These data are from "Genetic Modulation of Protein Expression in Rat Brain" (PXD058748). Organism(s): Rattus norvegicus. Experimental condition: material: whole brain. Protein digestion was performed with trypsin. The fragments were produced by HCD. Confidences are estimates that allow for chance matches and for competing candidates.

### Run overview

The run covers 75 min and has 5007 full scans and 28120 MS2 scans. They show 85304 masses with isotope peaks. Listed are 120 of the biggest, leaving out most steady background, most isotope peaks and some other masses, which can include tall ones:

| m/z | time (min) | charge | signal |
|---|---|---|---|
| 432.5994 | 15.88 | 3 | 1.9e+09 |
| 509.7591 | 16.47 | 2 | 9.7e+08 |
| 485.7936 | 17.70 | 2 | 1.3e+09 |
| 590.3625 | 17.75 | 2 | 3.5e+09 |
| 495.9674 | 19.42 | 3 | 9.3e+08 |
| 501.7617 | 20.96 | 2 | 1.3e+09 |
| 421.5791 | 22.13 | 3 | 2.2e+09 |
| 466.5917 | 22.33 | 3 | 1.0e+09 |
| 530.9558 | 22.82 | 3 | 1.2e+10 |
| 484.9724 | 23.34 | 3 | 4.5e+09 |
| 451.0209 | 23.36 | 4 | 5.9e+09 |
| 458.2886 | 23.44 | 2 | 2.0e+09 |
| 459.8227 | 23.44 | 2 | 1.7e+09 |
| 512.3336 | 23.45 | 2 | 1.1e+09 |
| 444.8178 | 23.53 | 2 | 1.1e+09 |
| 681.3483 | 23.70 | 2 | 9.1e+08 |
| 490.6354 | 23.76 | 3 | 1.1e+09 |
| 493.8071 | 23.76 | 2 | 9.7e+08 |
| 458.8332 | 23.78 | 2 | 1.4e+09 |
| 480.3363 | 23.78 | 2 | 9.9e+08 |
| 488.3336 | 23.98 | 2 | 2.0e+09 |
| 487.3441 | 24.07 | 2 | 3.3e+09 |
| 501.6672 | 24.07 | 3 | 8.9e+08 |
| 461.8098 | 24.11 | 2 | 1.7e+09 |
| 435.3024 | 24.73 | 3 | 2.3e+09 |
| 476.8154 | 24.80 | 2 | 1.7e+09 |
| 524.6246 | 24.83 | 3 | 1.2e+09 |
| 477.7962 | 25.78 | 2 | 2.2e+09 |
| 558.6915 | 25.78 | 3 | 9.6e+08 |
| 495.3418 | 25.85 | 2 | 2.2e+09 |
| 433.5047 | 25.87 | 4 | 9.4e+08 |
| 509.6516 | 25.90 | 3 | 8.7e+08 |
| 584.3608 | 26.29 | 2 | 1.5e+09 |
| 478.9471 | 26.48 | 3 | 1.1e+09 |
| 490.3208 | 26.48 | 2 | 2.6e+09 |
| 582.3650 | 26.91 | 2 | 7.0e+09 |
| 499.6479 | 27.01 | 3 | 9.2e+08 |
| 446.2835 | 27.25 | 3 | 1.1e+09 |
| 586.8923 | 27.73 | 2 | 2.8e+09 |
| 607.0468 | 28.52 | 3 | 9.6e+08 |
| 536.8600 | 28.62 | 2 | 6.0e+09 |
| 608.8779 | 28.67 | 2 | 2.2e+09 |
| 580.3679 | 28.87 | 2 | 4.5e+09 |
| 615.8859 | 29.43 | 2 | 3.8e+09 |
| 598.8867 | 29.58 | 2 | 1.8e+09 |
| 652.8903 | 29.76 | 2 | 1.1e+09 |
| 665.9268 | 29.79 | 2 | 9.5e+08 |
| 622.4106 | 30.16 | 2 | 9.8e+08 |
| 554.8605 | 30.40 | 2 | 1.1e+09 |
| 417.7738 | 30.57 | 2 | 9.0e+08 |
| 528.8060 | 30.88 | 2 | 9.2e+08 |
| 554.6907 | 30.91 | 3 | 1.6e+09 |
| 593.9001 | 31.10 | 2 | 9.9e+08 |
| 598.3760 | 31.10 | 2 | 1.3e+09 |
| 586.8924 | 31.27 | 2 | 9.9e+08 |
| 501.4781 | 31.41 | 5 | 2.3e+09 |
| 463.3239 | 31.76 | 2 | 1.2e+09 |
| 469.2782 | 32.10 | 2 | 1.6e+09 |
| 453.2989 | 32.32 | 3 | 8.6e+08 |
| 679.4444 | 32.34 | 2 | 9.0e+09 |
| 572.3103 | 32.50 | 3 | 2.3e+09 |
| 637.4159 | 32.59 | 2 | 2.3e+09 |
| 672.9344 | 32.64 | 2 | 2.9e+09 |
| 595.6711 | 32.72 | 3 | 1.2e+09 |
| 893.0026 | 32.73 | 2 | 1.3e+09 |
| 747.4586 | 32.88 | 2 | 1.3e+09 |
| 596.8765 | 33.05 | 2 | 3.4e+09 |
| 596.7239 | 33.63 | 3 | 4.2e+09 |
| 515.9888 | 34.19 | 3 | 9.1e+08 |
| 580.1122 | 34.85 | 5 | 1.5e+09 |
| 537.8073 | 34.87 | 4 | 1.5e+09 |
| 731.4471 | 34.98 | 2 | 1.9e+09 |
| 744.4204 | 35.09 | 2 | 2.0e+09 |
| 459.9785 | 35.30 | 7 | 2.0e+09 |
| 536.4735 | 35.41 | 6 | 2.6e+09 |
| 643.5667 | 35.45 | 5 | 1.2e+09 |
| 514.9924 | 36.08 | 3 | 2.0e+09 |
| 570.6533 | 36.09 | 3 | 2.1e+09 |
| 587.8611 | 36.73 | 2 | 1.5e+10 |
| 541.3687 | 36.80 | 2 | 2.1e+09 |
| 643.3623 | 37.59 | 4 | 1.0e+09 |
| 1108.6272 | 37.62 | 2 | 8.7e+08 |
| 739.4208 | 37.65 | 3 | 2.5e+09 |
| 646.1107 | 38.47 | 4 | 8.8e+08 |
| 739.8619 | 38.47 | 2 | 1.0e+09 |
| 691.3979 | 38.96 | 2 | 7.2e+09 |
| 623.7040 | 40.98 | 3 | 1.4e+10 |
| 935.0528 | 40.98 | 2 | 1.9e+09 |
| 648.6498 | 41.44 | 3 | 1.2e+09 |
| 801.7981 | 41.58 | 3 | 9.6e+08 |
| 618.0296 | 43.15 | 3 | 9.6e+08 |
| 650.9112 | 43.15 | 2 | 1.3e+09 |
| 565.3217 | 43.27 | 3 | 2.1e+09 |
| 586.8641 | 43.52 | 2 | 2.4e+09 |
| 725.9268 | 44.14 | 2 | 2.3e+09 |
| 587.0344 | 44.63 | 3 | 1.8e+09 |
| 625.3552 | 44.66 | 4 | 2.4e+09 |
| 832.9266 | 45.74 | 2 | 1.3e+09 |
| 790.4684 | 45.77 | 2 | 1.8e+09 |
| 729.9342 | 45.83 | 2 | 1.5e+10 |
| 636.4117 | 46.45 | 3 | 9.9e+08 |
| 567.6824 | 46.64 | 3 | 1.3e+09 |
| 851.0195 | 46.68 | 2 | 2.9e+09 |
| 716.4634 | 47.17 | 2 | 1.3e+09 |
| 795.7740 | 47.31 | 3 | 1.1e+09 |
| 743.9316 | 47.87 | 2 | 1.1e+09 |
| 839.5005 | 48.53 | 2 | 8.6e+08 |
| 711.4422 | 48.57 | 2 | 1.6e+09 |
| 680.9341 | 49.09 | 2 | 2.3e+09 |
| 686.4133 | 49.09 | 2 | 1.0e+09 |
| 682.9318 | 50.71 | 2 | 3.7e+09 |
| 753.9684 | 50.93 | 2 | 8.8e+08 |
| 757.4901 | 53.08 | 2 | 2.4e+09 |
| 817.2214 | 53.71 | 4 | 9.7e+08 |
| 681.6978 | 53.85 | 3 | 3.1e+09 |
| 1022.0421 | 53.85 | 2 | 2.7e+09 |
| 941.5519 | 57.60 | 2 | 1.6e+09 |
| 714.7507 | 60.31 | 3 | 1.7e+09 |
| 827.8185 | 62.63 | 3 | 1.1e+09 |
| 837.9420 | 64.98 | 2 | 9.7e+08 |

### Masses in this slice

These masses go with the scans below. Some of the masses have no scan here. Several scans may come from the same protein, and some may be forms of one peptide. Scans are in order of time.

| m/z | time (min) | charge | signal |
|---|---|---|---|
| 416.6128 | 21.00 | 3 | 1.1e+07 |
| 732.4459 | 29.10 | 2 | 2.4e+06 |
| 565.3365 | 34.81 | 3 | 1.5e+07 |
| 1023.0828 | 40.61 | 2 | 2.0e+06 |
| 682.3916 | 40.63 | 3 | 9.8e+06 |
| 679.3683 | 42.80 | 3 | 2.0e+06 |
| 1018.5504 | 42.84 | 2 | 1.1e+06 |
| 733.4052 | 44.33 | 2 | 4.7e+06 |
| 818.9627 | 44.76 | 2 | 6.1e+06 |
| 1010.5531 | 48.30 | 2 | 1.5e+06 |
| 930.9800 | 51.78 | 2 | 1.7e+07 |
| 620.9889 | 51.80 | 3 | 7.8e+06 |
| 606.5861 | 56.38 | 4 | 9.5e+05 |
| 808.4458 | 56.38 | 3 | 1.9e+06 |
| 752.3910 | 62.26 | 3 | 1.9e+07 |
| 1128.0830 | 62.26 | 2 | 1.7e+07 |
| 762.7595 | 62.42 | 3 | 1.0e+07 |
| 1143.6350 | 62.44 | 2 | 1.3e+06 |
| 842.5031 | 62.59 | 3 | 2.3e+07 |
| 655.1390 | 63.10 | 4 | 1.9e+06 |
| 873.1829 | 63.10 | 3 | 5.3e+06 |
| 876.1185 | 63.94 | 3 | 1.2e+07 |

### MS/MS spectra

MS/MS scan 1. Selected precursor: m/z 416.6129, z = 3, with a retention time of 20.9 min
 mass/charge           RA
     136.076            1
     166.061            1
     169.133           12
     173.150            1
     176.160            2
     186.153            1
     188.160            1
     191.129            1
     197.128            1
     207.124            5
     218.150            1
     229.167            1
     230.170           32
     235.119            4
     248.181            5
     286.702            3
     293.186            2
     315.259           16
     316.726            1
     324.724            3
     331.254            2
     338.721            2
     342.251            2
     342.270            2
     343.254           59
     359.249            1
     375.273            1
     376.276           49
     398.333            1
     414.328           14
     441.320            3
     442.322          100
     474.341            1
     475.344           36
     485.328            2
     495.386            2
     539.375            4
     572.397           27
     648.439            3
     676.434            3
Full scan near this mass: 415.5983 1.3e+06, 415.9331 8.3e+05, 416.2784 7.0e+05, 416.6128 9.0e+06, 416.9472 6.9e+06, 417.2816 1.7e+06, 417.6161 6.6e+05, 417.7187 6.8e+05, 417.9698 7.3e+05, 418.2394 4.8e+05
Assignments: 169.133 VP-CO internal; 197.128 VP internal; 207.124 PH-CO internal; 230.170 cleaved tag; 235.119 PH internal; 286.702 y3^2; 315.259 a1; 338.721 b4^2; 343.254 b1; 359.249 y1-NH3; 376.276 y1; 414.328 a2; 442.322 b2; 475.344 y2; 539.375 b3; 572.397 y3; 648.439 a4; 676.434 b4
Suggested sequence: [+229.1629]-LVPHPVK[+229.1629], 99%

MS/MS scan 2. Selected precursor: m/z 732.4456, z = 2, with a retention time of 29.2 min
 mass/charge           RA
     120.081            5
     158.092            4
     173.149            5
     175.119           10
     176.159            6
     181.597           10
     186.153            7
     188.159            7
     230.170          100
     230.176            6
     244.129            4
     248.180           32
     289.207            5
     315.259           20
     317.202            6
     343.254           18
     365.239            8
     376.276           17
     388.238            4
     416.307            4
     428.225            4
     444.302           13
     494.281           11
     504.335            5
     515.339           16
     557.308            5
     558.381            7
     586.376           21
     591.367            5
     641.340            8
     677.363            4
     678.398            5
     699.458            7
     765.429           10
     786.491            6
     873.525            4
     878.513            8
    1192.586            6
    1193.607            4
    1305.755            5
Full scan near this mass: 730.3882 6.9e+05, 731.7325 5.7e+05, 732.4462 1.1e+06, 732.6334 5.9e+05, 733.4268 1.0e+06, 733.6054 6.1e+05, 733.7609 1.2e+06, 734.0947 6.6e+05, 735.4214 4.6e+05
Assignments: 230.170 cleaved tag; 244.129 TAA internal; 315.259 a1; 343.254 b1; 376.276 y1; 416.307 a2; 444.302 b2; 504.335 y2; 515.339 b3; 558.381 a4; 586.376 b4; 591.367 y3; 678.398 y4; 699.458 b5; 765.429 y5; 786.491 b6; 873.525 b7; 878.513 y6
Suggested sequence: [+229.1629]-LTAALSSSQK[+229.1629], 99%

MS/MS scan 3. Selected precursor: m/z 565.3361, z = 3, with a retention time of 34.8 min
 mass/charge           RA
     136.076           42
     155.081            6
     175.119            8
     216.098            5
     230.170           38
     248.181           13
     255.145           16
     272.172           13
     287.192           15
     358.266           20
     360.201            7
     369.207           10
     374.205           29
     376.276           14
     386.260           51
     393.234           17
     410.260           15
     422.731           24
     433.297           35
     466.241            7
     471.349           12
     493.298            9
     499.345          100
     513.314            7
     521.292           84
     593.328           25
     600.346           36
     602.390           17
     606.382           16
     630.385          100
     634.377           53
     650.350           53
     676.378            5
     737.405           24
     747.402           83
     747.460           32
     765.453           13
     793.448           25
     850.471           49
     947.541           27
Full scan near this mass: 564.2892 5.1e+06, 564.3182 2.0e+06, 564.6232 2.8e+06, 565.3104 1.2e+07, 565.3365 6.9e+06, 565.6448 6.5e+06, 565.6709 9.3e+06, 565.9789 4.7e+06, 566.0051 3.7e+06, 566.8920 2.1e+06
Assignments: 136.076 Imm-Y; 175.119 y1; 230.170 cleaved tag; 255.145 y2-NH3; 272.172 y2; 360.201 y6-H2O^2; 369.207 y6^2; 393.234 b1; 466.241 LHSQ internal; 493.298 a2; 513.314 y4; 521.292 b2; 600.346 y5; 606.382 a3; 634.377 b3; 676.378 PLHSQI internal; 737.405 y6; 747.460 b4; 947.541 y8
Suggested sequence: [+229.1629]-YQILPLHSQIPR, 99%

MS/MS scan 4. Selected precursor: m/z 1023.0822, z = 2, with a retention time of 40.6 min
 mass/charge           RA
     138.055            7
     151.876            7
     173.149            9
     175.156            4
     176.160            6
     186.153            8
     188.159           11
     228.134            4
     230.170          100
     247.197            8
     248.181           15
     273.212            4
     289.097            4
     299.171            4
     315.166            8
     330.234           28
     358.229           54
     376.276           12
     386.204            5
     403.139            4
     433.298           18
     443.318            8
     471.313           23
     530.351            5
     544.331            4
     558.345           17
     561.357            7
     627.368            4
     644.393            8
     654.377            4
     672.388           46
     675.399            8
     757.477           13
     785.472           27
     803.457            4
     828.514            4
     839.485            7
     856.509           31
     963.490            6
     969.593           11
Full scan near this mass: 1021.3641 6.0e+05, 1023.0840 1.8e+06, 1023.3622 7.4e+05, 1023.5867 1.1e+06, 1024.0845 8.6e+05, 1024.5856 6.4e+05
Assignments: 228.134 NL internal; 230.170 cleaved tag; 289.097 C[+57.0215]Q internal; 299.171 NLA internal; 315.166 LSN internal; 330.234 a1; 358.229 b1; 376.276 y1; 386.204 SNLA internal; 403.139 C[+57.0215]QN internal; 433.298 y2; 443.318 a2; 471.313 b2; 530.351 a3; 544.331 y3-NH3; 558.345 b3; 561.357 y3; 644.393 a4; 654.377 b4-H2O; 672.388 b4; 675.399 y4; 757.477 a5; 785.472 b5; 803.457 y5; 828.514 a6; 839.485 b6-NH3; 856.509 b6; 963.490 y6; 969.593 b7
Suggested sequence: [+229.1629]-QLSNLALLC[+57.0215]QNQGK[+229.1629], 99%

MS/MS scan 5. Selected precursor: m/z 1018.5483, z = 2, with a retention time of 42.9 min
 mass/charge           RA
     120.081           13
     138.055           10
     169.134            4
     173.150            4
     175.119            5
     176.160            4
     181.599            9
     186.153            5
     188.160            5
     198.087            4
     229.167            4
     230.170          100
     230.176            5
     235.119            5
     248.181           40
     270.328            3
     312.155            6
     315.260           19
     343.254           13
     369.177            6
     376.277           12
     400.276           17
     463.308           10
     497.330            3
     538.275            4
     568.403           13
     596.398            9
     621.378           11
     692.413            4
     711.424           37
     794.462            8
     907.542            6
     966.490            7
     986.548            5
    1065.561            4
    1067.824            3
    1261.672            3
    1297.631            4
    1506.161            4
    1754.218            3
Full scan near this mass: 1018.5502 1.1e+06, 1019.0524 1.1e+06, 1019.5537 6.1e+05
Assignments: 230.170 cleaved tag; 312.155 PVD internal; 315.260 a1; 343.254 b1; 369.177 GPVD internal; 376.277 y1; 400.276 b2; 463.308 y2; 497.330 b3; 568.403 a4; 596.398 b4; 621.378 y4; 692.413 y5; 711.424 b5; 794.462 b6-CH4SO; 907.542 b7-CH4SO; 966.490 y7; 986.548 p-CH4SO^2; 1065.561 y8; 1261.672 y10-CH4SO
Suggested sequence: [+229.1629]-LGPVDM[+15.9949]LVNC[+57.0215]AGTSK[+229.1629], 99%

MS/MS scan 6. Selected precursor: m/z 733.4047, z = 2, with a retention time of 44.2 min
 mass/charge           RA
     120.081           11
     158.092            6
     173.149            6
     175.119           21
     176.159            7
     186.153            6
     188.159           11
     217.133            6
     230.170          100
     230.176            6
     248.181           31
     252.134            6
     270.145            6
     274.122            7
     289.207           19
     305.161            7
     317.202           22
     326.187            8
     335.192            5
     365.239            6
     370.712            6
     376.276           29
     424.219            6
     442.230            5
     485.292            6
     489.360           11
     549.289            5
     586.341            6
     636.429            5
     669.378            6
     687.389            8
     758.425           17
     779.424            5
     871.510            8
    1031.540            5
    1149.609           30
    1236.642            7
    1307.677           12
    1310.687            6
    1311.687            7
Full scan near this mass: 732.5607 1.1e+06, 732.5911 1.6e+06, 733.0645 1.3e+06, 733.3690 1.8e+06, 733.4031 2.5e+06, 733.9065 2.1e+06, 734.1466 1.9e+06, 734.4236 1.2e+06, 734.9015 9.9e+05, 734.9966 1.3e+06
Assignments: 120.081 Imm-F; 158.092 y1-NH3; 175.119 y1; 230.170 cleaved tag; 252.134 PAT-H2O internal; 270.145 PAT internal; 289.207 a1; 305.161 y2-NH3; 317.202 b1; 442.230 PATTA internal; 485.292 b3; 586.341 b4; 669.378 b5-H2O; 687.389 b5; 758.425 b6; 779.424 y6; 871.510 b7; 1031.540 b8; 1149.609 y10
Suggested sequence: [+229.1629]-SPATTALC[+57.0215]LFR, 99%

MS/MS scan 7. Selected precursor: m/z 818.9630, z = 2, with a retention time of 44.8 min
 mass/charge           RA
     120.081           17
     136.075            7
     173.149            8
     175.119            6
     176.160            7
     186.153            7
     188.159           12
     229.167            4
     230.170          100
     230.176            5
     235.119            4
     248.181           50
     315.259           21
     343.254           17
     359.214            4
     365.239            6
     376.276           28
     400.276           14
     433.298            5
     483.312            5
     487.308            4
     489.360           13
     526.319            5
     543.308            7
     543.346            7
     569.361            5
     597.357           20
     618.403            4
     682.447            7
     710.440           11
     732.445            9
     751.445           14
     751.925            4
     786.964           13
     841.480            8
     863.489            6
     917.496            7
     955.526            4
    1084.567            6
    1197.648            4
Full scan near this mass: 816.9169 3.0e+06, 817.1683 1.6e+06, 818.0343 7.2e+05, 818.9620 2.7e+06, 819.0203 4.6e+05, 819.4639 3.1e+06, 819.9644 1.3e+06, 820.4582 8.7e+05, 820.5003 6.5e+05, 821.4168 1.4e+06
Assignments: 230.170 cleaved tag; 315.259 a1; 343.254 b1; 376.276 y1; 400.276 b2; 483.312 b3-CH4SO; 489.360 y2; 597.357 b4-CH4SO; 618.403 y3; 710.440 b5-CH4SO; 732.445 y4; 786.964 p-CH4SO^2; 841.480 b6-CH4SO; 863.489 y5; 955.526 b7-CH4SO; 1084.567 b8-CH4SO; 1197.648 b9-CH4SO
Suggested sequence: [+229.1629]-LGM[+15.9949]NLMNELK[+229.1629], 95%

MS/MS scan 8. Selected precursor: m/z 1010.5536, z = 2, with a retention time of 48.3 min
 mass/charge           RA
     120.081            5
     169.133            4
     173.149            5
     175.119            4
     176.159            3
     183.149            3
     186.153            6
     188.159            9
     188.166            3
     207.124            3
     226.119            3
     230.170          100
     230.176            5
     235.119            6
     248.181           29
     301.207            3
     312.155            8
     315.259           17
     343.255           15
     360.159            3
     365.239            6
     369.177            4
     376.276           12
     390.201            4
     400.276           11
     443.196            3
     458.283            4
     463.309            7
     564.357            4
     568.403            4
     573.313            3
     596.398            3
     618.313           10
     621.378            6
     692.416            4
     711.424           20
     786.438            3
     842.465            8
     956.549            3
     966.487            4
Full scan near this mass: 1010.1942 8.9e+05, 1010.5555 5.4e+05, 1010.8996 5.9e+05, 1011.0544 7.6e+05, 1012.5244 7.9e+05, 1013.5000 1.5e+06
Against scan 5, this peptide measures about 15.99 Da lighter. The peaks in common include scan 5's b2, b4, b5, y1, y2, y4, y5 and y7.
Assignments: 230.170 cleaved tag; 312.155 PVD internal; 315.259 a1; 343.255 b1; 360.159 DML internal; 369.177 GPVD internal; 376.276 y1; 400.276 b2; 443.196 PVDM internal; 463.309 y2; 564.357 y3; 568.403 a4; 596.398 b4; 621.378 y4; 692.416 y5; 711.424 b5; 842.465 b6; 966.487 y7
Suggested sequence: [+229.1629]-LGPVDMLVNC[+57.0215]AGTSK[+229.1629], 99%

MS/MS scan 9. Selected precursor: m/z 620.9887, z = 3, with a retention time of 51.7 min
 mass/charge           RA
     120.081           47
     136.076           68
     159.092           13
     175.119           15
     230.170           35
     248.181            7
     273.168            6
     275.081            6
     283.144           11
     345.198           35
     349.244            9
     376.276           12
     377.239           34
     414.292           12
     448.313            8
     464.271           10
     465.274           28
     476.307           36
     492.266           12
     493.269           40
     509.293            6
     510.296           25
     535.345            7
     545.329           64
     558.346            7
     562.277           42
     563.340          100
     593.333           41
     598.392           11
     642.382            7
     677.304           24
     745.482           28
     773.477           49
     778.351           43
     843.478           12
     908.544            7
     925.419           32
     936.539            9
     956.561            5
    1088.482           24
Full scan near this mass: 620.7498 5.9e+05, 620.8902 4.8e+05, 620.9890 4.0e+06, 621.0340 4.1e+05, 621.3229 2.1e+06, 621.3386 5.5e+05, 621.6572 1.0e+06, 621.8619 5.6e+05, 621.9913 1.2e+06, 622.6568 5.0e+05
Assignments: 120.081 Imm-F; 136.076 Imm-Y; 175.119 y1; 230.170 cleaved tag; 275.081 C[+57.0215]N internal; 349.244 a1; 377.239 b1; 448.313 a2; 476.307 b2; 535.345 a3; 545.329 b3-H2O; 562.277 y4; 563.340 b3; 642.382 b4-H2O; 677.304 y5; 745.482 a5; 773.477 b5; 778.351 y6; 908.544 a6; 925.419 y7; 936.539 b6; 1088.482 y8
Suggested sequence: [+229.1629]-FVSPIYFTDC[+57.0215]NLR, 99%

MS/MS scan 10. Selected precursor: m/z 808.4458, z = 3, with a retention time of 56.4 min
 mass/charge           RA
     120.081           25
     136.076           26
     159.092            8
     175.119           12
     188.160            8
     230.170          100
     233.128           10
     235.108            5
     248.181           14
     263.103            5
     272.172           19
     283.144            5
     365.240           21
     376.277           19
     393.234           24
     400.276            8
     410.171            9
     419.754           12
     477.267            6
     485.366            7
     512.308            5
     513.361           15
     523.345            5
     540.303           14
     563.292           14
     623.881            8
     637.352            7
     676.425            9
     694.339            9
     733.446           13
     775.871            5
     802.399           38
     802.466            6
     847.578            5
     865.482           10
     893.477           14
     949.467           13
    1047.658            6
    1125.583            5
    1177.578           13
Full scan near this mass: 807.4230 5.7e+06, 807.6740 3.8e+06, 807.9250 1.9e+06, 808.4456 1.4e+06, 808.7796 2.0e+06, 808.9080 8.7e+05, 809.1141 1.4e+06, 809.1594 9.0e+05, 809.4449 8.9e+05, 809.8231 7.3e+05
Assignments: 120.081 Imm-F; 136.076 Imm-Y; 230.170 cleaved tag; 235.108 FD-CO internal; 263.103 FD internal; 365.240 a1; 376.277 y1; 393.234 b1; 410.171 FFD internal; 512.308 a2; 540.303 b2; 623.881 y7^2; 802.399 b4; 802.466 y10-H2O^2; 847.578 y3; 949.467 b5; 1047.658 y5; 1177.578 b7
Suggested sequence: [+229.1629]-YFFDFLDAQAENK[+229.1629]K[+229.1629], 99%

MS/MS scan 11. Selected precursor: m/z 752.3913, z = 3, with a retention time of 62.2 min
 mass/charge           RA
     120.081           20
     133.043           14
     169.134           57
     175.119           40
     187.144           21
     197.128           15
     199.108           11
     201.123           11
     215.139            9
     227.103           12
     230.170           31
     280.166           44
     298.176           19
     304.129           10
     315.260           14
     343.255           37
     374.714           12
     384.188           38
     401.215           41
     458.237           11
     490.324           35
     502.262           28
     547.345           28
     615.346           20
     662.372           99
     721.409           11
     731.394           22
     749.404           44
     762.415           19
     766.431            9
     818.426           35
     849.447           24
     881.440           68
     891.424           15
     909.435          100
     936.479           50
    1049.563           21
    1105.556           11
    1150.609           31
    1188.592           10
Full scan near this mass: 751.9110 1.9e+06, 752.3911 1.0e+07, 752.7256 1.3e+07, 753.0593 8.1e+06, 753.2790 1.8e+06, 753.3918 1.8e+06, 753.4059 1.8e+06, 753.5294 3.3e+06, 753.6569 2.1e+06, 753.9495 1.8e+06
Assignments: 120.081 Imm-F; 133.043 Imm-C(cam); 169.134 PV-CO internal; 175.119 y1; 187.144 TL-CO internal; 197.128 PV internal; 199.108 TP internal; 201.123 VT internal; 215.139 TL internal; 227.103 PE internal; 230.170 cleaved tag; 280.166 PVT-H2O internal; 298.176 PVT internal; 315.260 a1; 343.255 b1; 384.188 y3-NH3; 401.215 y3; 490.324 b2; 502.262 y4; 547.345 b3; 615.346 y5; 662.372 b4; 721.409 a5; 731.394 b5-H2O; 749.404 b5; 762.415 y6; 849.447 y7; 881.440 a6; 891.424 b6-H2O; 909.435 b6; 936.479 y8; 1049.563 y9; 1105.556 b8; 1150.609 y10; 1188.592 b9-H2O
Suggested sequence: [+229.1629]-LFGDSC[+57.0215]PVTLSSFLTPER, 99%

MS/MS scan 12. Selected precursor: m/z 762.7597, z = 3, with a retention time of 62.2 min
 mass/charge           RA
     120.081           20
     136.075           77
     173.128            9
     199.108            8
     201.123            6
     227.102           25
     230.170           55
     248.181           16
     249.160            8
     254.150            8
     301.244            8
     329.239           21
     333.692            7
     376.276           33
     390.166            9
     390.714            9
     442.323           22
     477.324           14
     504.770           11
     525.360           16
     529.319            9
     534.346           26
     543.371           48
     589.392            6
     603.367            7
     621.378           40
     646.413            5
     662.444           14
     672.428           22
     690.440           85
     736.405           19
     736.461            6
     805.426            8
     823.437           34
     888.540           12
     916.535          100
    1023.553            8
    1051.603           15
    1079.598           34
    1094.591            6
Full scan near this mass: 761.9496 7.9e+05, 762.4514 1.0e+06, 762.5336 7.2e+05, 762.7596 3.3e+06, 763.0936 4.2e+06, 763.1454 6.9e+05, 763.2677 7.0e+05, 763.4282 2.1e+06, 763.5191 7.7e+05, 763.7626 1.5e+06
Assignments: 120.081 Imm-F; 136.075 Imm-Y; 173.128 SL-CO internal; 199.108 PE-CO internal; 201.123 SL internal; 227.102 PE internal; 230.170 cleaved tag; 301.244 a1; 329.239 b1; 376.276 y1; 390.166 PEY internal; 442.323 b2; 477.324 y2; 525.360 b3-H2O; 534.346 y3; 543.371 b3; 603.367 y4-H2O; 621.378 y4; 662.444 a4; 672.428 b4-H2O; 690.440 b4; 736.405 y5; 805.426 y6-H2O; 823.437 y6; 888.540 a6; 916.535 b6; 1023.553 y8; 1051.603 a7; 1079.598 b7; 1094.591 y9
Suggested sequence: [+229.1629]-VLTFPEYIASLSDSGTK[+229.1629], 99%

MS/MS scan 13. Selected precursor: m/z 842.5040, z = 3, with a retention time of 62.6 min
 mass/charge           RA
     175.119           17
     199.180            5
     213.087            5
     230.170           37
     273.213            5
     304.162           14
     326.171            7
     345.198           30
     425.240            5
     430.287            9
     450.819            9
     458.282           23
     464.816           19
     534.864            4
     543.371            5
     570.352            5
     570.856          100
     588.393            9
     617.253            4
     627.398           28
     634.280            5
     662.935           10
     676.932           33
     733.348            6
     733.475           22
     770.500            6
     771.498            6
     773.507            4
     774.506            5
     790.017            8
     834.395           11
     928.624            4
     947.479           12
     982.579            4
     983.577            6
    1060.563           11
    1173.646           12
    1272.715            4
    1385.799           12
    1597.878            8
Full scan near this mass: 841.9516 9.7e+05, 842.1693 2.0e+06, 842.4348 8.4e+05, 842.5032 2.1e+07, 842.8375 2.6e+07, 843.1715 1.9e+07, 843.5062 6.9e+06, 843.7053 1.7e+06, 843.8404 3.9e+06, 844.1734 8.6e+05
Assignments: 175.119 y1; 213.087 PD internal; 230.170 cleaved tag; 304.162 y2; 326.171 PDL internal; 345.198 b1; 425.240 PDLV internal; 430.287 a2; 458.282 b2; 464.816 b4^2; 543.371 a3; 570.856 b6^2; 617.253 y5-NH3; 627.398 b7^2; 634.280 y5; 676.932 b8^2; 733.348 y6; 733.475 b9^2; 790.017 b10^2; 834.395 y7; 928.624 b4; 947.479 y8; 1060.563 y9; 1173.646 y10; 1272.715 y11; 1385.799 y12; 1597.878 y14
Suggested sequence: [+229.1629]-DLLK[+229.1629]PDLVLLLTVNSEER, 99%

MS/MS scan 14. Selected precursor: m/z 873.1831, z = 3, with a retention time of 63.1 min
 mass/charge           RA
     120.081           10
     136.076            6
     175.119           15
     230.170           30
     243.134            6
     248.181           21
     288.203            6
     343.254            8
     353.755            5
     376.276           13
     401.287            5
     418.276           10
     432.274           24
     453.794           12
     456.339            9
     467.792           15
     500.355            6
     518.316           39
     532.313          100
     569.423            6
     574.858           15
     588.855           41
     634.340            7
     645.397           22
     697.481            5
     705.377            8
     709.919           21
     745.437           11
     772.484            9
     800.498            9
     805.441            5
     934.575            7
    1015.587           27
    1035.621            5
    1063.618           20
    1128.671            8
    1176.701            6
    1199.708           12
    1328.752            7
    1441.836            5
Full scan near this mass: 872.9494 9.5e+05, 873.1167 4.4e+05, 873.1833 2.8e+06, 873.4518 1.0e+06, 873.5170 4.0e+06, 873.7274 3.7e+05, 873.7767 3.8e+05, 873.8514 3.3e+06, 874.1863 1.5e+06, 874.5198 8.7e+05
Assignments: 120.081 Imm-F; 175.119 y1; 230.170 cleaved tag; 243.134 EI internal; 288.203 y2; 401.287 y3; 432.274 b3^2; 467.792 b4^2; 500.355 y4; 532.313 b5^2; 588.855 b6^2; 645.397 b7^2; 709.919 b8^2; 745.437 b9^2; 800.498 y7; 934.575 b4; 1015.587 y9; 1035.621 a5; 1063.618 b5; 1128.671 y10; 1176.701 b6; 1199.708 y11; 1328.752 y12; 1441.836 y13
Suggested sequence: [+229.1629]-K[+229.1629]FEAEILEAISQNSVVIIR, 99%

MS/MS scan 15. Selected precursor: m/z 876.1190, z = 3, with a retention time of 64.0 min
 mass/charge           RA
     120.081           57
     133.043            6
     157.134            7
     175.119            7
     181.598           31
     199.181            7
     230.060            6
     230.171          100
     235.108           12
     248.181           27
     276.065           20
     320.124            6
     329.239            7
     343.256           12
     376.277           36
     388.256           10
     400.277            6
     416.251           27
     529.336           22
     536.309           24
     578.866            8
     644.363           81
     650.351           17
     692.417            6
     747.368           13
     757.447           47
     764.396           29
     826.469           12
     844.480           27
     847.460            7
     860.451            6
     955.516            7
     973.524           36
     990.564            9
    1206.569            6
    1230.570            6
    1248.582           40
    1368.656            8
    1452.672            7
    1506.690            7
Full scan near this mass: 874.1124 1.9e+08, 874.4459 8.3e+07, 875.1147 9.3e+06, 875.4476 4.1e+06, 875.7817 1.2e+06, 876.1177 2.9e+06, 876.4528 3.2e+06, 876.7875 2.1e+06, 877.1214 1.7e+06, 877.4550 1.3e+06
Assignments: 120.081 Imm-F; 133.043 Imm-C(cam); 230.171 cleaved tag; 276.065 C[+57.0215]D internal; 320.124 DFG internal; 376.277 y1; 388.256 a1; 416.251 b1; 529.336 b2; 536.309 y2; 644.363 b3; 650.351 y3; 747.368 y4-NH3; 757.447 b4; 764.396 y4; 826.469 b5-H2O; 844.480 b5; 860.451 y5-NH3; 955.516 b6-H2O; 973.524 b6; 990.564 y6; 1230.570 b8-H2O; 1248.582 b8; 1452.672 b10
Suggested sequence: [+229.1629]-WIDLSEC[+57.0215]DFGLALLNNC[+57.0215]K[+229.1629], 99%

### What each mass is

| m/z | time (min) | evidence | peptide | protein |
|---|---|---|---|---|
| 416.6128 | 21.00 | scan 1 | [+229.1629]-LVPHPVK[+229.1629] | Plxnc1 |
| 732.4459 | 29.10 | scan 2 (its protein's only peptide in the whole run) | [+229.1629]-LTAALSSSQK[+229.1629] | Golgb1 (rests on one peptide) |
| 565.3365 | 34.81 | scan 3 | [+229.1629]-YQILPLHSQIPR | Dhx9 |
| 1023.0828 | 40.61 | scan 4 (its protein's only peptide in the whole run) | [+229.1629]-QLSNLALLC[+57.0215]QNQGK[+229.1629] | Klc2 (rests on one peptide) |
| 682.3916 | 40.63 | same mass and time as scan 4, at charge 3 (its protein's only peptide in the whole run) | [+229.1629]-QLSNLALLC[+57.0215]QNQGK[+229.1629] | Klc2 (rests on one peptide) |
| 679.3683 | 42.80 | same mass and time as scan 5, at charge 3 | [+229.1629]-LGPVDM[+15.9949]LVNC[+57.0215]AGTSK[+229.1629] | Kdsr |
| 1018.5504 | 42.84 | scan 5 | [+229.1629]-LGPVDM[+15.9949]LVNC[+57.0215]AGTSK[+229.1629] | Kdsr |
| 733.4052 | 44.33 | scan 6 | [+229.1629]-SPATTALC[+57.0215]LFR | Plxnc1 |
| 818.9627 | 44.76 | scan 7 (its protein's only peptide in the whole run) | [+229.1629]-LGM[+15.9949]NLMNELK[+229.1629] | Tpd52l1 (rests on one peptide) |
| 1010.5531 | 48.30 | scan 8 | [+229.1629]-LGPVDMLVNC[+57.0215]AGTSK[+229.1629] | Kdsr |
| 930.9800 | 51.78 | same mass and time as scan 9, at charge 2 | [+229.1629]-FVSPIYFTDC[+57.0215]NLR | Man2c1 |
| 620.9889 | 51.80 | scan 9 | [+229.1629]-FVSPIYFTDC[+57.0215]NLR | Man2c1 |
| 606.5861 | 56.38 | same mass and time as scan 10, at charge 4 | [+229.1629]-YFFDFLDAQAENK[+229.1629]K[+229.1629] | Plxnc1 |
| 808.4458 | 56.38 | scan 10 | [+229.1629]-YFFDFLDAQAENK[+229.1629]K[+229.1629] | Plxnc1 |
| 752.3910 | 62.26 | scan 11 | [+229.1629]-LFGDSC[+57.0215]PVTLSSFLTPER | Man2c1 |
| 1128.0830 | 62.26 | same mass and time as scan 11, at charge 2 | [+229.1629]-LFGDSC[+57.0215]PVTLSSFLTPER | Man2c1 |
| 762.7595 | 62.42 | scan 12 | [+229.1629]-VLTFPEYIASLSDSGTK[+229.1629] | Astn1 |
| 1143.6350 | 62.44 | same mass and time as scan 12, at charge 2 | [+229.1629]-VLTFPEYIASLSDSGTK[+229.1629] | Astn1 |
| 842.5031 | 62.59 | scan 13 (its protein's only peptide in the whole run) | [+229.1629]-DLLK[+229.1629]PDLVLLLTVNSEER | Cmpk2 (rests on one peptide) |
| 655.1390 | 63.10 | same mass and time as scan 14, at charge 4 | [+229.1629]-K[+229.1629]FEAEILEAISQNSVVIIR | Dhx9 |
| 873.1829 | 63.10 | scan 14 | [+229.1629]-K[+229.1629]FEAEILEAISQNSVVIIR | Dhx9 |
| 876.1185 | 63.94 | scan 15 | [+229.1629]-WIDLSEC[+57.0215]DFGLALLNNC[+57.0215]K[+229.1629] | Man2c1 |

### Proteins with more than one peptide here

- Scans 1, 6 and 10: 3 peptides of Plexin C1 (Plxnc1, A0A8I5ZKT8). These scans cover residues 507-517, 614-620 and 1577-1590 of its 1759 residues.
- Scans 3 and 14: 2 peptides of ATP-dependent RNA helicase A (Dhx9, A0A8I6ABZ7). These scans cover residues 395-413 and 684-695 of its 1392 residues.
- Scans 9, 11 and 15: 3 peptides of Alpha-mannosidase 2C1 (Man2c1, P21139). These scans cover residues 20-32, 35-52 and 855-872 of its 1040 residues.